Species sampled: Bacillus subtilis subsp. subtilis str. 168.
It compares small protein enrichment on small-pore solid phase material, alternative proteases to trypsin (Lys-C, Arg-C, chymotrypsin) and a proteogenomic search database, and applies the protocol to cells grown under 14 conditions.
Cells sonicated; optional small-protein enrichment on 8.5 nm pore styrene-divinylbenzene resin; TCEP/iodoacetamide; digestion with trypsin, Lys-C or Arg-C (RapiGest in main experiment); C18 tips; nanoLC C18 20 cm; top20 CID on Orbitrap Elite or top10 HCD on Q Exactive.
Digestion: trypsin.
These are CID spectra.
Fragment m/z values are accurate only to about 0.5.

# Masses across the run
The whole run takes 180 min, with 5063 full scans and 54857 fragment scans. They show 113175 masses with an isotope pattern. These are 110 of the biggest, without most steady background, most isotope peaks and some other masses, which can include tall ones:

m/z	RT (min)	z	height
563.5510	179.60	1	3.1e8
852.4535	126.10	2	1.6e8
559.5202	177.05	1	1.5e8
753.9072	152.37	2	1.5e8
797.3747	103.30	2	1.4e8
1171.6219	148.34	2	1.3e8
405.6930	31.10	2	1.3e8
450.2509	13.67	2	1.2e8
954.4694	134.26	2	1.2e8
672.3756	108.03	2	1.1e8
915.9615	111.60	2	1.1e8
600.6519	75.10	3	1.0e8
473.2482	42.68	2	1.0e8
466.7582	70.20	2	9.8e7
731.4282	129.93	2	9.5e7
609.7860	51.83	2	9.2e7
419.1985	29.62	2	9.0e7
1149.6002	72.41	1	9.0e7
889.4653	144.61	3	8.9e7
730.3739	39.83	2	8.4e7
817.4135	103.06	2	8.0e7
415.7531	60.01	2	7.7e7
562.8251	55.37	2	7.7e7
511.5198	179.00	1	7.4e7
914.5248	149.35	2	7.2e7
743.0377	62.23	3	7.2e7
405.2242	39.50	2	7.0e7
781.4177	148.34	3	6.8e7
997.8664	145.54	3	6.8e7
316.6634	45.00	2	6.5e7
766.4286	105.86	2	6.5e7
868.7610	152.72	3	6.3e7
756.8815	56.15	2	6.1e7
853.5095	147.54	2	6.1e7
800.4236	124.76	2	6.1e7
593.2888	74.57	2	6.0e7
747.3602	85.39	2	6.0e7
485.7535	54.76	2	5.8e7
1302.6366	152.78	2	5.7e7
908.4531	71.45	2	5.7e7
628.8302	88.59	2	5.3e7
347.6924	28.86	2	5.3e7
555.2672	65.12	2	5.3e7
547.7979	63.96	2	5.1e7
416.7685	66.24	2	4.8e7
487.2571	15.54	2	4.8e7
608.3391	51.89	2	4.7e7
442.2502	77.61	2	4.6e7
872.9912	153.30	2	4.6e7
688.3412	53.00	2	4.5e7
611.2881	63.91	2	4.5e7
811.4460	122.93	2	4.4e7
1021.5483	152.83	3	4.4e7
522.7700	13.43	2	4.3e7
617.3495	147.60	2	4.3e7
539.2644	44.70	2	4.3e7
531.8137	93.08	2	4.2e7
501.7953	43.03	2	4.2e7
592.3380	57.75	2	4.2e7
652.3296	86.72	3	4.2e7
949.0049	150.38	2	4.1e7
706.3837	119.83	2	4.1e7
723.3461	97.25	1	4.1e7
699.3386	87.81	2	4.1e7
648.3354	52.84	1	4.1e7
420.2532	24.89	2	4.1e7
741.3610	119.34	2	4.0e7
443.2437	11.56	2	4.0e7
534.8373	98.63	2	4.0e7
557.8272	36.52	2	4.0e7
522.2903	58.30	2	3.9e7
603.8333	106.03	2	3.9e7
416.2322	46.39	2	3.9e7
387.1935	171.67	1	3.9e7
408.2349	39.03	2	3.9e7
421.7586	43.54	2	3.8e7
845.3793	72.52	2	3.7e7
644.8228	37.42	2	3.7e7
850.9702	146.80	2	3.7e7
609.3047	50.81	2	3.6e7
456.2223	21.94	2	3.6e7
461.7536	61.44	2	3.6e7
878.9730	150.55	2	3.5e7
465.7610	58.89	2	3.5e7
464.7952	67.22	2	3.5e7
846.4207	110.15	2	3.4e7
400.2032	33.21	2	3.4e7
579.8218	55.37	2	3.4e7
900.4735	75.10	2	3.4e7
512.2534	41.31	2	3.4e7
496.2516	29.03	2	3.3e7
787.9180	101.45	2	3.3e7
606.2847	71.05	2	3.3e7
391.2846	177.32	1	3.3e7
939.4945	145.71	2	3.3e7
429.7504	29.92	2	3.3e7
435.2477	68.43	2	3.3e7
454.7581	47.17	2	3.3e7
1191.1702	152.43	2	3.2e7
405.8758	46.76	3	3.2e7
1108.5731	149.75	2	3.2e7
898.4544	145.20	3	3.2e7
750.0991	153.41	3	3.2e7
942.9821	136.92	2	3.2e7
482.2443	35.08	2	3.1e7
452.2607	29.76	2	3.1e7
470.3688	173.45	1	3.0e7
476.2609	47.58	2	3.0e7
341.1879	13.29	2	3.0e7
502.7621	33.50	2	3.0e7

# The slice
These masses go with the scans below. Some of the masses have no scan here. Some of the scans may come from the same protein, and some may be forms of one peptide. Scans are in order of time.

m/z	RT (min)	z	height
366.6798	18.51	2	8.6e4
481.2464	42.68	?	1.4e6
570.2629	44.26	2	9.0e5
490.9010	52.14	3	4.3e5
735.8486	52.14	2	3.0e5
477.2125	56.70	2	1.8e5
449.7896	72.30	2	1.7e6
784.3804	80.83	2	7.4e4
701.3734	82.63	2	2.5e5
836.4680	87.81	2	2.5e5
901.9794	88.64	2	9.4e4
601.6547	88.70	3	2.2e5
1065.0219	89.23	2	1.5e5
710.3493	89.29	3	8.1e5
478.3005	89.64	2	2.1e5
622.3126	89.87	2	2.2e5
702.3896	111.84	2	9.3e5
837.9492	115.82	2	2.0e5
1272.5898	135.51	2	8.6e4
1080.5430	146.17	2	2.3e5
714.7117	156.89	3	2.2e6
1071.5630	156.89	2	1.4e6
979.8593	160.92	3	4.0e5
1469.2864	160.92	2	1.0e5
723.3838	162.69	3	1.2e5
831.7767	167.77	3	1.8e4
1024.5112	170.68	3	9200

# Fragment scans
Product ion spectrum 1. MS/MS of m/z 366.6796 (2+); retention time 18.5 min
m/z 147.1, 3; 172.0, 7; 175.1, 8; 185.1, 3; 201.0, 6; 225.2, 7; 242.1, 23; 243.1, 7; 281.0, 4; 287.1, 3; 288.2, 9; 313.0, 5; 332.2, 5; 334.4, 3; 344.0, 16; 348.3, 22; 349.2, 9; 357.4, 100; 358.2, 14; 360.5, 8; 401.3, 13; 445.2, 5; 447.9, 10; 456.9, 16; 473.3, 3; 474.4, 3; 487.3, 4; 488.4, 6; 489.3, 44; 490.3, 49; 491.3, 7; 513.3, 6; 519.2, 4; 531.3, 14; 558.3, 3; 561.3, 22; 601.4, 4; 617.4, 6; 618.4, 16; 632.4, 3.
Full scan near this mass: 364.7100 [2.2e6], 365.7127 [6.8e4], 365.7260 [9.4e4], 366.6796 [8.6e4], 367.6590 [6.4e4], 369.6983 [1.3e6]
Proposed peptides: unknown

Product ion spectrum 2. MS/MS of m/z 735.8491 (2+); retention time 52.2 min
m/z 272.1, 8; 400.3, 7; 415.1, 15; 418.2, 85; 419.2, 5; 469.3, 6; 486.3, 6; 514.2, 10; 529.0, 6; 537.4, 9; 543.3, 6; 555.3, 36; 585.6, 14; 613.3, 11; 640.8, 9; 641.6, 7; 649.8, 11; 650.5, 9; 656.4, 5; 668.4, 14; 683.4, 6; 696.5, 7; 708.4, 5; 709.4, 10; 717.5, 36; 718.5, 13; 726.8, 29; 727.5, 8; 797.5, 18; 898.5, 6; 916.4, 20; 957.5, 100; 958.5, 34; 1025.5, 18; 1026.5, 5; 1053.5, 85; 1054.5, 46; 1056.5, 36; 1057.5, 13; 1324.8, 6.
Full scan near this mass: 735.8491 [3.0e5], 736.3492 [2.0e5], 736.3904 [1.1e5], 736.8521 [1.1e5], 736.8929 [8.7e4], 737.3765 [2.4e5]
Proposed peptides: {"GDELVC[Carbamidomethyl]ELHPSSK": "confident, 99%"}
Protein: Gamma-glutamyl phosphate reductase (proA, P39821)
Labelled peaks:
400.3,y4-H2O
415.1,b4
418.2,y4
419.2,y4 13C
486.3,a5
514.2,b5
529.0,y9^2
537.4,y5-H2O
555.3,y5
585.6,y10^2
649.8,y11^2
656.4,b6-H2O
668.4,y6
726.8,prec-H2O^2
797.5,y7
898.5,b8-H2O
916.4,b8
957.5,y8
958.5,y8 13C
1025.5,a9
1053.5,b9
1054.5,b9 13C
1056.5,y9
1057.5,y9 13C
1324.8,b12

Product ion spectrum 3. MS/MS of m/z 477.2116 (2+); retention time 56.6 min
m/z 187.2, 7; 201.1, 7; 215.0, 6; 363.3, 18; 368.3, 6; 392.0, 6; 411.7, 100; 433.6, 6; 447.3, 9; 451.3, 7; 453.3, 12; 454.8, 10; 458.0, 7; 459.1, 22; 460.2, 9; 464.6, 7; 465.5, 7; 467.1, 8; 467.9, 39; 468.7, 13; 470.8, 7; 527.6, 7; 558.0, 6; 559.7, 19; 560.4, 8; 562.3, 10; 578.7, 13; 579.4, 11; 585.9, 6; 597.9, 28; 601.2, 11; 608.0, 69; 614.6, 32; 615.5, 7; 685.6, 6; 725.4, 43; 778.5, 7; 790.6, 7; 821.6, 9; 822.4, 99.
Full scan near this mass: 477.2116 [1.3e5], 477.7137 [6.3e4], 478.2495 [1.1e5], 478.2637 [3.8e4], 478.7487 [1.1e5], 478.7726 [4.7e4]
Proposed peptides: {"MPYDNWK": "fairly confident, 95%"}
Protein: 3-isopropylmalate dehydratase small subunit (leuD, P94568)
Labelled peaks:
201.1,a2
363.3,y5^2
411.7,y6^2
447.3,y3
467.9,prec-H2O^2
562.3,y4
725.4,y5
822.4,y6

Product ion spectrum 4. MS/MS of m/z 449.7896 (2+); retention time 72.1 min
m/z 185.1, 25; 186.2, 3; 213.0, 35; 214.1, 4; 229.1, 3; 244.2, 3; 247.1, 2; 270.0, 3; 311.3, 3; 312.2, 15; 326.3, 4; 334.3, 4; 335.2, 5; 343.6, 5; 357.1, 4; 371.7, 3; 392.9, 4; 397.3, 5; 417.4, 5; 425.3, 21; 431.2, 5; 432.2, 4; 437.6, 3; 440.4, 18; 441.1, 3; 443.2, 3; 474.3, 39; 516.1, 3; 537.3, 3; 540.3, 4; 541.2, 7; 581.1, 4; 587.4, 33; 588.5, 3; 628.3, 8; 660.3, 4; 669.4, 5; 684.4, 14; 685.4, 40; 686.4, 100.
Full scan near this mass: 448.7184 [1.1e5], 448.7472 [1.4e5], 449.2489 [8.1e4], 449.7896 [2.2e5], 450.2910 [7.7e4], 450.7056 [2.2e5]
Proposed peptides: {"VIVLGEIR": "confident, 98%"}
Protein: Electron transfer flavoprotein subunit alpha (etfA, P94551)
Labelled peaks:
185.1,a2
213.0,b2
312.2,b3
397.3,a4
425.3,b4
474.3,y4
587.4,y5
588.5,y5 13C
669.4,y6-NH3
686.4,y6

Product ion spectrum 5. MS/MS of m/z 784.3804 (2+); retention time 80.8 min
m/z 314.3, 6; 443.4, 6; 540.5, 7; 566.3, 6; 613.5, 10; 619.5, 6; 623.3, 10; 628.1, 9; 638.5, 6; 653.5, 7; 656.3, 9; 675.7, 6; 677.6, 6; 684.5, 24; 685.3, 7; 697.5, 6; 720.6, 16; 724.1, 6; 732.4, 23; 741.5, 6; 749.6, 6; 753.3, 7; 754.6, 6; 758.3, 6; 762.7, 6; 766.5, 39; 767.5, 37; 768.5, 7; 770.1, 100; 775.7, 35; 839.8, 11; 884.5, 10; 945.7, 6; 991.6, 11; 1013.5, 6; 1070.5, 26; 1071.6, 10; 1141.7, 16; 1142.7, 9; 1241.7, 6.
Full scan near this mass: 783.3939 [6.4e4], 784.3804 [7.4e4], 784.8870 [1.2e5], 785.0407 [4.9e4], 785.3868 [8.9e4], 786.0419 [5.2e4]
Proposed peptides: {"SILIAGENFGC[Carbamidomethyl]GSSR": "confident, 99%"}
Protein: 3-isopropylmalate dehydratase small subunit (leuD, P94568)
Labelled peaks:
314.3,b3
566.3,y5
623.3,y6
628.1,y12^2
684.5,b7
685.3,b7 13C
753.3,y7-NH3
770.1,y7
775.7,prec-H2O^2
884.5,y8
945.7,b9
1013.5,y9
1070.5,y10
1071.6,y10 13C
1141.7,y11
1142.7,y11 13C

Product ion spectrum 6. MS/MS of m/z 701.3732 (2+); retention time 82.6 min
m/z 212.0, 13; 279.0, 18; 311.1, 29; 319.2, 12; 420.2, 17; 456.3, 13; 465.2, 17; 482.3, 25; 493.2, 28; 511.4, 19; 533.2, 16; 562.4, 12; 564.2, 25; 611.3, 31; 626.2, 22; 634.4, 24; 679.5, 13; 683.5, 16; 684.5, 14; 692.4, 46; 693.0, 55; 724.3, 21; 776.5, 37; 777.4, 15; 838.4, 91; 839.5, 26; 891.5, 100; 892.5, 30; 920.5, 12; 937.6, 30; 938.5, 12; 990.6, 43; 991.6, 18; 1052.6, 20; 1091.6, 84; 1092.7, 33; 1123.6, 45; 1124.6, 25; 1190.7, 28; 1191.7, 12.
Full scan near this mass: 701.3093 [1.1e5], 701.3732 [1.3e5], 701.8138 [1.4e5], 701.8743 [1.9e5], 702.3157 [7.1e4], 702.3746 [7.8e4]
Proposed peptides: {"PNVTVDAATLC[Carbamidomethyl]LK": "confident, 99%"}
Protein: Gamma-glutamyl phosphate reductase (proA, P39821)
Labelled peaks:
212.0,b2
311.1,b3
420.2,y3
493.2,b5-H2O
511.4,b5
533.2,y4
626.2,b6
634.4,y5
692.4,prec-H2O^2
776.5,y7
777.4,y7 13C
891.5,y8
892.5,y8 13C
990.6,y9
991.6,y9 13C
1091.6,y10
1092.7,y10 13C
1190.7,y11
1191.7,y11 13C

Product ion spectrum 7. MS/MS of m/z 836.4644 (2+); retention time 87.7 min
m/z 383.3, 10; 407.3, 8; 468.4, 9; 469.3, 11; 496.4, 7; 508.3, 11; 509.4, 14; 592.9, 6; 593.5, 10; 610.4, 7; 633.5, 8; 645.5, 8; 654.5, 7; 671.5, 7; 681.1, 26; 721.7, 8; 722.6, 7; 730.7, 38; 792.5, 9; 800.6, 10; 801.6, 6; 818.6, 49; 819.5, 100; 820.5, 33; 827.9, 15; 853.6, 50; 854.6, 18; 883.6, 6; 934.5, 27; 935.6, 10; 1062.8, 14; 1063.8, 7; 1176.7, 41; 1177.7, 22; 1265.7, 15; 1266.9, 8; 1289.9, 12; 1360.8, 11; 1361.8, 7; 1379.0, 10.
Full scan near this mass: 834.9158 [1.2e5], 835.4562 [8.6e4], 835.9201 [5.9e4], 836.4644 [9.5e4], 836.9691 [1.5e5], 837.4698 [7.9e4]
Proposed peptides: {"VIVAINKDPEADIFK": "fairly confident, 90%"}
Protein: Electron transfer flavoprotein subunit alpha (etfA, P94551)
Labelled peaks:
383.3,b4
407.3,y3
468.4,a5
496.4,b5
593.5,y5 or b6-NH3
610.4,b6
633.5,b12^2
645.5,y11^2
681.1,y12^2 or b13-H2O^2
730.7,y13^2
819.5,y7
820.5,y7 13C
853.6,b8
854.6,b8 13C
934.5,y8
935.6,y8 13C
1062.8,y9 or b10-NH3
1176.7,y10
1177.7,y10 13C
1265.7,b12
1266.9,b12 13C
1289.9,y11
1360.8,y12
1379.0,b13

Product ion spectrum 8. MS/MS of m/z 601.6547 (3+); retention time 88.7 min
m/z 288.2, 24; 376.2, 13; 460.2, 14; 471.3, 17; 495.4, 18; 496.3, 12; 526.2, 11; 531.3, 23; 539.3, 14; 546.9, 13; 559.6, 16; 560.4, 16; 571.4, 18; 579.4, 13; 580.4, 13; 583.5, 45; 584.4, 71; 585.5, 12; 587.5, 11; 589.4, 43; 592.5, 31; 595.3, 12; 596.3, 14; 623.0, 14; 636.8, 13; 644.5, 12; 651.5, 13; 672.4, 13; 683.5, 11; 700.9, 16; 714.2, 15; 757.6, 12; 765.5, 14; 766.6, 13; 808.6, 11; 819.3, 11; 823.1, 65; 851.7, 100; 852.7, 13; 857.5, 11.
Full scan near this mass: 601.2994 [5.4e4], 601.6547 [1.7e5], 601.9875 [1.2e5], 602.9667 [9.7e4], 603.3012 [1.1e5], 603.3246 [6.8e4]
Proposed peptides: {"TTAEKDEALSLIAN[Deamidated]GLR": "fairly confident, 95%"}
Protein: Gamma-glutamyl phosphate reductase (proA, P39821)
Labelled peaks:
288.2,y2
460.2,y4
531.3,y5 or b5
579.4,y11^2
580.4,b11^2
636.8,y12^2 or b12^2
644.5,y6
672.4,b13^2
700.9,y13^2
757.6,y7
765.5,y14^2
851.7,y16^2

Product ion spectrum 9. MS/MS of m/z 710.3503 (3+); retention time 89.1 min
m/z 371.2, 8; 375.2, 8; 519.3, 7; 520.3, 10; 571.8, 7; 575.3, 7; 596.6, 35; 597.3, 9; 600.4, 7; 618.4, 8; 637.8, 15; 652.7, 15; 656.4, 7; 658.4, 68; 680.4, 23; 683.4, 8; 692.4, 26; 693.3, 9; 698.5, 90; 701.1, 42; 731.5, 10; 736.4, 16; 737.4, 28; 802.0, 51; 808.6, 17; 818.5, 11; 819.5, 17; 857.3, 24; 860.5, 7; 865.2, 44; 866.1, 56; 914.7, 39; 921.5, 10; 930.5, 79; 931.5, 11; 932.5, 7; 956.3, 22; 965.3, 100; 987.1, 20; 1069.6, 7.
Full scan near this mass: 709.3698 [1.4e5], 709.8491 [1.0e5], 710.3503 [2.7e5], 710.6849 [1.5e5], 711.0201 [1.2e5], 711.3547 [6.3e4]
Proposed peptides: {"GVIEQENPDSVIFGHTAMGK": "fairly confident, 90%"}
Protein: Electron transfer flavoprotein subunit alpha (etfA, P94551)
Labelled peaks:
371.2,a4
656.4,b6
658.4,y18^3
680.4,y13^2
683.4,y7-H2O
701.1,y7
737.4,y14^2
802.0,y15^2
866.1,y16^2
921.5,y17-H2O^2
930.5,y17^2
987.1,y18^2
1069.6,b10

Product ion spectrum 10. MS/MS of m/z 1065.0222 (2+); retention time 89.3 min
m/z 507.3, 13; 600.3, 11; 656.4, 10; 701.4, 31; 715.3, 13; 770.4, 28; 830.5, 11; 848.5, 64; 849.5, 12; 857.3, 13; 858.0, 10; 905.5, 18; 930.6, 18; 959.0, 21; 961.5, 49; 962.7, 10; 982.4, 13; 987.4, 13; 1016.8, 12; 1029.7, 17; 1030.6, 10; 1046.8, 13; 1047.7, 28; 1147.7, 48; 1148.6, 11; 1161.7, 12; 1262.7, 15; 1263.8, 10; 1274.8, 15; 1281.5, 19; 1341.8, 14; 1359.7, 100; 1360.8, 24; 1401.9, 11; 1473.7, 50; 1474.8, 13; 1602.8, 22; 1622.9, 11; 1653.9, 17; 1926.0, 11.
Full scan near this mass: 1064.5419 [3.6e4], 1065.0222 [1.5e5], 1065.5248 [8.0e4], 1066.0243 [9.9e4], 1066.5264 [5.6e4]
The same neutral mass as scan 9, at another charge and at about the same time. Shared peaks include scan 9's b6, y7 and y17^2.
Proposed peptides: {"GVIEQENPDSVIFGHTAMGK": "confident, 99%"}
Protein: Electron transfer flavoprotein subunit alpha (etfA, P94551)
Labelled peaks:
507.3,y5
656.4,b6
701.4,y7
770.4,b7
830.5,y8-H2O
848.5,y8
930.6,y17^2
961.5,y9
962.7,y9 13C
982.4,b9
1147.7,y11
1148.6,y11 13C
1262.7,y12
1263.8,y12 13C
1341.8,y13-H2O
1359.7,y13
1360.8,y13 13C
1473.7,y14
1474.8,y14 13C
1602.8,y15
1622.9,b15
1926.0,b18

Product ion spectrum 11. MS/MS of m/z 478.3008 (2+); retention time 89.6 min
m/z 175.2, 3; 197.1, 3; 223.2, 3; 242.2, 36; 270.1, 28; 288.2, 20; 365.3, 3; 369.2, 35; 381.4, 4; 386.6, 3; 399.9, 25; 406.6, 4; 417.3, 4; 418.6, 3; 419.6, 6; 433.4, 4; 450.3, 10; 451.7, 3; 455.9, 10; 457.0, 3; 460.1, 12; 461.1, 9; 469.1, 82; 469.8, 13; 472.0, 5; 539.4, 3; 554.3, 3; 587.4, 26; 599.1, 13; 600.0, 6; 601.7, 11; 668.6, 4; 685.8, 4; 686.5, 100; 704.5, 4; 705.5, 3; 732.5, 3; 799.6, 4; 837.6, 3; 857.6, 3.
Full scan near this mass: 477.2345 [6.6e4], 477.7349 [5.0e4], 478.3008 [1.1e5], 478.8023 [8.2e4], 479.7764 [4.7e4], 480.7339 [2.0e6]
Compared with scan 4, the neutral mass is about 57.02 Da heavier. Recurring here: that scan's y5 and y6. Shifted by that mass: scan 4's b2 to 270.1, b3 to 369.2.
Proposed peptides: {"[Carbamidomethyl]-VIVLGEIR": "fairly confident, 90%"}
Protein: Electron transfer flavoprotein subunit alpha (etfA, P94551)
Labelled peaks:
175.2,y1
242.2,a2
270.1,b2
288.2,y2
369.2,b3
417.3,y3
469.1,prec-H2O^2
539.4,b5
587.4,y5
686.5,y6
799.6,y7

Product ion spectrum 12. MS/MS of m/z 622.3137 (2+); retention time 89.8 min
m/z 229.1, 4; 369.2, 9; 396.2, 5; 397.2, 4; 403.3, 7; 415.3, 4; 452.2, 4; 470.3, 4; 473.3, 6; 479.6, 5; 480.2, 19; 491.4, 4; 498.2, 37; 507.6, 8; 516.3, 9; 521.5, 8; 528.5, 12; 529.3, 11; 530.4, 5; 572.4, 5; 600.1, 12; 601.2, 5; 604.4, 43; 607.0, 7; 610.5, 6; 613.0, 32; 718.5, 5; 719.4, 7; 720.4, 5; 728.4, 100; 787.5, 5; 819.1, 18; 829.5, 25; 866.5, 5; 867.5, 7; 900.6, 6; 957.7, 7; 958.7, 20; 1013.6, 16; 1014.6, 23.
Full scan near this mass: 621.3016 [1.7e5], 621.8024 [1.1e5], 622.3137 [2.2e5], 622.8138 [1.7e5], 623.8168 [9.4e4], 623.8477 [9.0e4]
Proposed peptides: {"EN[Deamidated]GLTPDIIDR": "fairly confident, 95%"}
Protein: Gamma-glutamyl phosphate reductase (proA, P39821)
Labelled peaks:
403.3,y3
415.3,b4
498.2,b5-H2O
516.3,y4 or b5
613.0,prec-H2O^2
728.4,y6
829.5,y7

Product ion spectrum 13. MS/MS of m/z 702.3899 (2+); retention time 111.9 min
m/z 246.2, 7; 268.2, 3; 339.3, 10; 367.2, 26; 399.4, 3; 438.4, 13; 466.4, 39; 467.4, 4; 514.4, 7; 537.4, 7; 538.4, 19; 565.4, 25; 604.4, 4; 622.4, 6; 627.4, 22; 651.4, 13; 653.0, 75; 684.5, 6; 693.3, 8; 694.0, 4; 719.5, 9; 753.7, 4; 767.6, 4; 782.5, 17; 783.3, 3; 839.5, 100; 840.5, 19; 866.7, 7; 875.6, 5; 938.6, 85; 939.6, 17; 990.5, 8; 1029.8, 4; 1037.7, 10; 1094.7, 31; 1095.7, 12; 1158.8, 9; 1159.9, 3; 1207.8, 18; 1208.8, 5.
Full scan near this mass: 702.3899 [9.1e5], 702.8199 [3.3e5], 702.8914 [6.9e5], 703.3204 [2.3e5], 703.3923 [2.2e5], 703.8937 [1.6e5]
Proposed peptides: {"VPLGVVGMIYEAR": "confident, 99%"}
Protein: Gamma-glutamyl phosphate reductase (proA, P39821)
Labelled peaks:
246.2,y2
339.3,a4
367.2,b4
438.4,a5
466.4,b5
467.4,b5 13C
537.4,a6
538.4,y4
565.4,b6
622.4,b7
651.4,y5
653.0,y12^2
753.7,b8
782.5,y6
783.3,y6 13C
839.5,y7
840.5,y7 13C
866.7,b9
938.6,y8
939.6,y8 13C
1029.8,b10
1037.7,y9
1094.7,y10
1095.7,y10 13C
1158.8,b11
1159.9,b11 13C
1207.8,y11
1208.8,y11 13C

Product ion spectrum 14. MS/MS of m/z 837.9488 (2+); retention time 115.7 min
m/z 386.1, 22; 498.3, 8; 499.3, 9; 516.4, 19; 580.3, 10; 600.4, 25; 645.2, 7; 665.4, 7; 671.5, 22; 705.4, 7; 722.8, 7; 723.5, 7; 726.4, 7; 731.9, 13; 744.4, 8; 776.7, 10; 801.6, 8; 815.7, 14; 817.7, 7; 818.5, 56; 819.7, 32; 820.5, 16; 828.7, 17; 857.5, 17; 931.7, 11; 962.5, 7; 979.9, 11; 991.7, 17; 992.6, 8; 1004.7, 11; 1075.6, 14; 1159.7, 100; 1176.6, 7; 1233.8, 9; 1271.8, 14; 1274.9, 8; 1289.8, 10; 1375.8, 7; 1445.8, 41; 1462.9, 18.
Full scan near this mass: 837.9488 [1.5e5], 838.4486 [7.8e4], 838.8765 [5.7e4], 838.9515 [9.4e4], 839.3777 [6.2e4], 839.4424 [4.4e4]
Proposed peptides: {"VISTDPMIFATIRPN": "confident, 99%"}
Protein: Electron transfer flavoprotein subunit alpha (etfA, P94551)
Labelled peaks:
386.1,y3
498.3,b5-H2O
499.3,y4
516.4,b5
580.3,y10^2
600.4,y5
671.5,y6
726.4,b7-H2O
731.9,y13^2
744.4,b7
801.6,y7-NH3
818.5,y7
819.7,y7 13C
857.5,b8
931.7,y8
1004.7,b9
1075.6,b10
1159.7,y10
1176.6,b11
1271.8,b12-H2O
1274.9,y11
1289.8,b12
1375.8,y12
1445.8,b13
1462.9,y13

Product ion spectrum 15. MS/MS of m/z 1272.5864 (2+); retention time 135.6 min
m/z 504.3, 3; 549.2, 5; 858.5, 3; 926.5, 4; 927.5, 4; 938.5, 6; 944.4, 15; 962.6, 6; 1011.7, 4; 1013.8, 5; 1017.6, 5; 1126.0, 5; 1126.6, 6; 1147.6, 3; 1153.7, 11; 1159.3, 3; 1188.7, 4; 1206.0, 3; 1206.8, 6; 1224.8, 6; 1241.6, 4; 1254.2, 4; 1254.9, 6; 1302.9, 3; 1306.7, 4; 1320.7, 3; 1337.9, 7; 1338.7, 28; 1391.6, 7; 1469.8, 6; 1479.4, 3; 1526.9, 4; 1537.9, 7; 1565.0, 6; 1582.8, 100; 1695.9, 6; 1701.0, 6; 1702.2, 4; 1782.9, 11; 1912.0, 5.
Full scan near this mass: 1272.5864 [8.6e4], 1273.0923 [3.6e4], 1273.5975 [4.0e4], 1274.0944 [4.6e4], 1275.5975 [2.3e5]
Proposed peptides: {"FQQGTAESLPFPDDSFDIITC[Carbamidomethyl]R": "fairly confident, 90%"}
Protein: Uncharacterized methyltransferase YcgJ (ycgJ, O31474)
Labelled peaks:
549.2,y4
944.4,b9-H2O
962.6,b9
1011.7,y8
1126.6,y9
1188.7,b11-H2O
1206.8,b11
1241.6,y10
1320.7,y11-H2O
1338.7,y11
1582.8,y13
1695.9,y14
1782.9,y15
1912.0,y16

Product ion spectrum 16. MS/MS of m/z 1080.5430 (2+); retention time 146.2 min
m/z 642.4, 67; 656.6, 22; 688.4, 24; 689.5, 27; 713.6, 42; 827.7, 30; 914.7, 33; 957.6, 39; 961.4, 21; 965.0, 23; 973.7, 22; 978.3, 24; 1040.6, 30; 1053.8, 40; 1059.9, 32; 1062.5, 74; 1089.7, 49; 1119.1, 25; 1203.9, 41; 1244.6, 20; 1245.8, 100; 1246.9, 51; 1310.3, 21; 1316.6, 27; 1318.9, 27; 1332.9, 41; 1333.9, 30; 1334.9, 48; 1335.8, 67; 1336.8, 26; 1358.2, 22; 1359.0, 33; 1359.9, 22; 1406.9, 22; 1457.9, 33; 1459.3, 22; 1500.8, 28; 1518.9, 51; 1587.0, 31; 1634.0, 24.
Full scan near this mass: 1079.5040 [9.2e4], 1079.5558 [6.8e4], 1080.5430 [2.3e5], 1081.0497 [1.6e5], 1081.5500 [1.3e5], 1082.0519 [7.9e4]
Proposed peptides: {"[Gln->pyro-Glu]-QASKEDWETEFLAPVLSVK": "confident, 99%"}
Protein: Gamma-glutamyl phosphate reductase (proA, P39821)
Labelled peaks:
642.4,b6 or y6
713.6,y7
914.7,b16^2
957.6,b8
973.7,y9
1040.6,b9-H2O
1203.9,y11
1316.6,b11-H2O
1332.9,y12
1333.9,y12 13C
1334.9,b11
1500.8,b13-H2O or y13-H2O
1518.9,y13
1634.0,y14

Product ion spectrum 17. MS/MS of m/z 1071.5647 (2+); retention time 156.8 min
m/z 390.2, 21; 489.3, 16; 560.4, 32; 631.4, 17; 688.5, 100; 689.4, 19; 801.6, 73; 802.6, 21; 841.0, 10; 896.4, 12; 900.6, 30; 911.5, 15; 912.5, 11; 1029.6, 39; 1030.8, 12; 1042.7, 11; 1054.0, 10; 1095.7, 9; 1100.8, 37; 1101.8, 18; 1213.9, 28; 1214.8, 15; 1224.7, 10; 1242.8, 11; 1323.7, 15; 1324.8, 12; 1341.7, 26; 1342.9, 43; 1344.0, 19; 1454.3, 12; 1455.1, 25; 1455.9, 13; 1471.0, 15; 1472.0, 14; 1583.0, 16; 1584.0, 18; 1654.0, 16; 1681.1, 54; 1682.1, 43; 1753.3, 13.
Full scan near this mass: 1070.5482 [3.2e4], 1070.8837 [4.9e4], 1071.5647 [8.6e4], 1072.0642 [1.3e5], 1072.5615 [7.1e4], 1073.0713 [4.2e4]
Proposed peptides: {"EGFQPLQELAEVLGAAVGASR": "confident, 99%"}
Protein: Electron transfer flavoprotein subunit alpha (etfA, P94551)
Labelled peaks:
390.2,y4
489.3,y5
560.4,y6
631.4,y7
688.5,y8
689.4,y8 13C
801.6,y9
802.6,y9 13C
841.0,y17^2
900.6,y10
911.5,b8-H2O
1029.6,y11
1030.8,y11 13C
1042.7,b9
1095.7,b10-H2O
1100.8,y12
1101.8,y12 13C
1213.9,y13
1214.8,y13 13C
1224.7,b11-H2O
1242.8,b11
1323.7,b12-H2O
1324.8,b12-H2O 13C
1341.7,b12
1342.9,y14
1344.0,y14 13C
1471.0,y15
1472.0,y15 13C
1583.0,b15
1584.0,y16
1654.0,b16
1681.1,y17
1682.1,y17 13C

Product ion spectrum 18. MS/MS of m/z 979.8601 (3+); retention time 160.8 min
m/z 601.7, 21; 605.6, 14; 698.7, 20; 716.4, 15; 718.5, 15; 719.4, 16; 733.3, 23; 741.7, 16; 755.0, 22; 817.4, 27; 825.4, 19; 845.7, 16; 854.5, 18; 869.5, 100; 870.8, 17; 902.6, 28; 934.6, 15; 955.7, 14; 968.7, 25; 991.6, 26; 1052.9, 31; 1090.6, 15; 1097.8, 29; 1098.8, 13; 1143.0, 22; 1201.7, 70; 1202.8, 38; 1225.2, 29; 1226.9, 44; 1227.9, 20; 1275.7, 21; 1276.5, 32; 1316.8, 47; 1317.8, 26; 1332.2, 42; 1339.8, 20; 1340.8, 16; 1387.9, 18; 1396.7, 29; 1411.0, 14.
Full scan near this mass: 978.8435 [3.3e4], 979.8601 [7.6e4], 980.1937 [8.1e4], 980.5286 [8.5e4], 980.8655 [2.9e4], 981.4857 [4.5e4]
Proposed peptides: {"IRDIADAVELLIDLADPIGDSLETIEK": "fairly confident, 90%"}
Protein: Gamma-glutamyl phosphate reductase (proA, P39821)
Labelled peaks:
601.7,y11^2
605.6,b11^2
719.4,b13^2
854.5,b8
934.6,y8
991.6,y9
1201.7,y11
1202.8,y11 13C
1316.8,y12
1317.8,y12 13C
1332.2,b25^2
1396.7,b26^2

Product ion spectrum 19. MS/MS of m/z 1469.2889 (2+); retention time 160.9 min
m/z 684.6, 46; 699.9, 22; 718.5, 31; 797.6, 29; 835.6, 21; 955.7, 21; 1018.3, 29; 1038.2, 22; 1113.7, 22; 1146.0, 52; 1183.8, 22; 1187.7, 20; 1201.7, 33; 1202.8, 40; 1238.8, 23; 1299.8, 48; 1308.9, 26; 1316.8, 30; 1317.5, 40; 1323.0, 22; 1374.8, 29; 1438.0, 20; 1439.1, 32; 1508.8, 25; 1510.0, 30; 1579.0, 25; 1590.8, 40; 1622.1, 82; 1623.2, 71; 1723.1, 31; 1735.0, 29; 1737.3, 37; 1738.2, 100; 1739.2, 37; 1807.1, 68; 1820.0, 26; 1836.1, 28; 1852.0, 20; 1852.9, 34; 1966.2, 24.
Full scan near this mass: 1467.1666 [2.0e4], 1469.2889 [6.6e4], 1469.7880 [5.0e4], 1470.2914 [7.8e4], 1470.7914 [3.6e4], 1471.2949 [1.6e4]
Proposed peptides: {"IRDIADAVELLIDLADPIGDSLETIEK": "tentative, 60%", "other": "tentative, 40%"}
Protein: Gamma-glutamyl phosphate reductase (proA, P39821), if the peptide is right
Labelled peaks:
684.6,b6
955.7,a9
1183.8,y11-H2O
1201.7,y11
1316.8,y12
1323.0,b12
1438.0,b13
1622.1,b15
1623.2,b15 13C
1737.3,b16

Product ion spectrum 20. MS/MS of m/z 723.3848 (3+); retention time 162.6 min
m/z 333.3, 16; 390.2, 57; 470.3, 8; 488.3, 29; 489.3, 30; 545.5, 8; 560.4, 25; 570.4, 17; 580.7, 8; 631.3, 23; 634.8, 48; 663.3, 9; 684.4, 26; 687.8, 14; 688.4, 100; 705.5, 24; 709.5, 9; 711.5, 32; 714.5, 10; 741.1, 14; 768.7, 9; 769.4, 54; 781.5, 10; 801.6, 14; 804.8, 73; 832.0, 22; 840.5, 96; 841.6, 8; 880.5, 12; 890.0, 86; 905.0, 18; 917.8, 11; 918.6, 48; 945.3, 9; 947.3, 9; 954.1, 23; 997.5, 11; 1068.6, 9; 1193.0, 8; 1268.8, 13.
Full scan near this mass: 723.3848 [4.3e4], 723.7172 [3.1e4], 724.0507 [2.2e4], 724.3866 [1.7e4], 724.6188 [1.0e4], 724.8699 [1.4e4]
Relative to scan 17, this peptide measures about 26.02 Da heavier. The peaks in common include scan 17's y4, y5, y6, y7, y8 and y9. Moved by the same mass: scan 17's b9 to 1068.6, b11 to 1268.8.
Proposed peptides: {"[Delta:H(2)C(2)]-EGFQPLQELAEVLGAAVGASR": "leaning, 70%", "other": "doubtful, 30%"}
Protein: Electron transfer flavoprotein subunit alpha (etfA, P94551), if the peptide is right
Labelled peaks:
333.3,y3
390.2,y4
470.3,b4-H2O
488.3,b4
489.3,y5
560.4,y6
570.4,b10^2
631.3,y7
634.8,b11^2
684.4,b12^2
688.4,y8
741.1,b13^2
769.4,b14^2
801.6,y9
804.8,b15^2
840.5,b16^2
890.0,b17^2
905.0,y18^2
918.6,b18^2
945.3,b19-H2O^2
954.1,b19^2
1068.6,b9
1268.8,b11

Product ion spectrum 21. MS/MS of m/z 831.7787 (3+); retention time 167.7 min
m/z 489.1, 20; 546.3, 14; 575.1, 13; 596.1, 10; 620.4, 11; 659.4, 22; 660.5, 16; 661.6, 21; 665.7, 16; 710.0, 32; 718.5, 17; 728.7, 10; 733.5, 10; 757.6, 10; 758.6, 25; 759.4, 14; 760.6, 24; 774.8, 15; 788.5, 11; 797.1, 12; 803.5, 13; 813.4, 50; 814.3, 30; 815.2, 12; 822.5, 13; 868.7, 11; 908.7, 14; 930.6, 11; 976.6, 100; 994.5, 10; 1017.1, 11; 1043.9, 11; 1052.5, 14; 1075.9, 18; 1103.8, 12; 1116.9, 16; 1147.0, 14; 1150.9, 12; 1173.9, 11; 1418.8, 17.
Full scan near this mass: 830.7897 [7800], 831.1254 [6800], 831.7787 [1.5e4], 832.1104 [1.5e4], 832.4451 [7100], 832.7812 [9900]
Proposed peptides: {"[Delta:H(2)C(2)]-IADYGIVGDLFEVVPLLTEEFK": "tentative, 40%", "other": "tentative, 60%"}
Protein: Electron transfer flavoprotein subunit alpha (etfA, P94551), if the peptide is right
Labelled peaks:
546.3,b5
596.1,b11^2
659.4,b6
710.0,b13^2
758.6,b7
868.7,y15^2
930.6,b9
976.6,y8
1075.9,y19-H2O^2 or y9
1418.8,b13

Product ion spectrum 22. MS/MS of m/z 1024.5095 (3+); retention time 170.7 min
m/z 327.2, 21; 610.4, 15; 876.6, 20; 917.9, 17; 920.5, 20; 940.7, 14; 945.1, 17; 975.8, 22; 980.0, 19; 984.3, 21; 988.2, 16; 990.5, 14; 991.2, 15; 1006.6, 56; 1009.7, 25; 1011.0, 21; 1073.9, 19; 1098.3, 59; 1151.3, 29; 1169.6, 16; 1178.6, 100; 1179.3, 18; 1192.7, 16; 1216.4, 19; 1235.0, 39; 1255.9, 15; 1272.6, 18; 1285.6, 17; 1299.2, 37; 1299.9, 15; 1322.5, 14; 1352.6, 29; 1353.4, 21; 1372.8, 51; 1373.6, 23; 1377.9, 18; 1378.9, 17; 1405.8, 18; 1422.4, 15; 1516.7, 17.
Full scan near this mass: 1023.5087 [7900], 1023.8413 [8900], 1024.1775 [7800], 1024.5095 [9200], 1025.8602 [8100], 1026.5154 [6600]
Proposed peptides: no peptide assigned

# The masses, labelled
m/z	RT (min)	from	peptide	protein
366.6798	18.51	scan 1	not assigned	-
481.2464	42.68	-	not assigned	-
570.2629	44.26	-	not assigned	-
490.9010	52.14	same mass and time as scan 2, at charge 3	GDELVC[Carbamidomethyl]ELHPSSK	proA
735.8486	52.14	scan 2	GDELVC[Carbamidomethyl]ELHPSSK	proA
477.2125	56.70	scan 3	MPYDNWK	leuD
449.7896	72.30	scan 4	VIVLGEIR	etfA
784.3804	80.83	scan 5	SILIAGENFGC[Carbamidomethyl]GSSR	leuD
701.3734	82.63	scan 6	PNVTVDAATLC[Carbamidomethyl]LK	proA
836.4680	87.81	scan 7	VIVAINKDPEADIFK	etfA
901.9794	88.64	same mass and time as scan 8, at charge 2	TTAEKDEALSLIAN[Deamidated]GLR	proA
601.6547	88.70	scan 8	TTAEKDEALSLIAN[Deamidated]GLR	proA
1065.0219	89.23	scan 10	GVIEQENPDSVIFGHTAMGK	etfA
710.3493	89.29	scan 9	GVIEQENPDSVIFGHTAMGK	etfA
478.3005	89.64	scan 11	[Carbamidomethyl]-VIVLGEIR	etfA
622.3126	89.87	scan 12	EN[Deamidated]GLTPDIIDR	proA
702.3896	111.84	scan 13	VPLGVVGMIYEAR	proA
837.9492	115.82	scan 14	VISTDPMIFATIRPN	etfA
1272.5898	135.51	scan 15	FQQGTAESLPFPDDSFDIITC[Carbamidomethyl]R	ycgJ
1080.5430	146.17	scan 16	[Gln->pyro-Glu]-QASKEDWETEFLAPVLSVK	proA
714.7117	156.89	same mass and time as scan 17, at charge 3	EGFQPLQELAEVLGAAVGASR	etfA
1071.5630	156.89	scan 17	EGFQPLQELAEVLGAAVGASR	etfA
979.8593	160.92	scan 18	IRDIADAVELLIDLADPIGDSLETIEK	proA
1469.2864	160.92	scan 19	IRDIADAVELLIDLADPIGDSLETIEK (uncertain)	proA, if the peptide is right
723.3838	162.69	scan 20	[Delta:H(2)C(2)]-EGFQPLQELAEVLGAAVGASR (uncertain)	etfA, if the peptide is right
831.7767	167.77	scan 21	[Delta:H(2)C(2)]-IADYGIVGDLFEVVPLLTEEFK (only a guess)	etfA, if the peptide is right
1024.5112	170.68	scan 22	not assigned	-

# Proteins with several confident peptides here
- Scans 2, 6, 8, 12, 13, 16 and 18: 7 peptides of Gamma-glutamyl phosphate reductase (proA, P39821). These scans cover residues 22-38, 57-67, 75-101, 112-137 and 288-319 of its 415 residues. Scan 19 may belong here too.
- Scans 3 and 5: 2 peptides of 3-isopropylmalate dehydratase small subunit (leuD, P94568). These scans cover residues 69-83 and 121-127 of its 199 residues.
- Scans 4, 7, 9, 10, 11, 14 and 17: 5 peptides of Electron transfer flavoprotein subunit alpha (etfA, P94551). These scans cover residues 5-12, 82-101, 144-158, 217-237 and 283-297 of its 325 residues. Scans 20 and 21 may belong here too.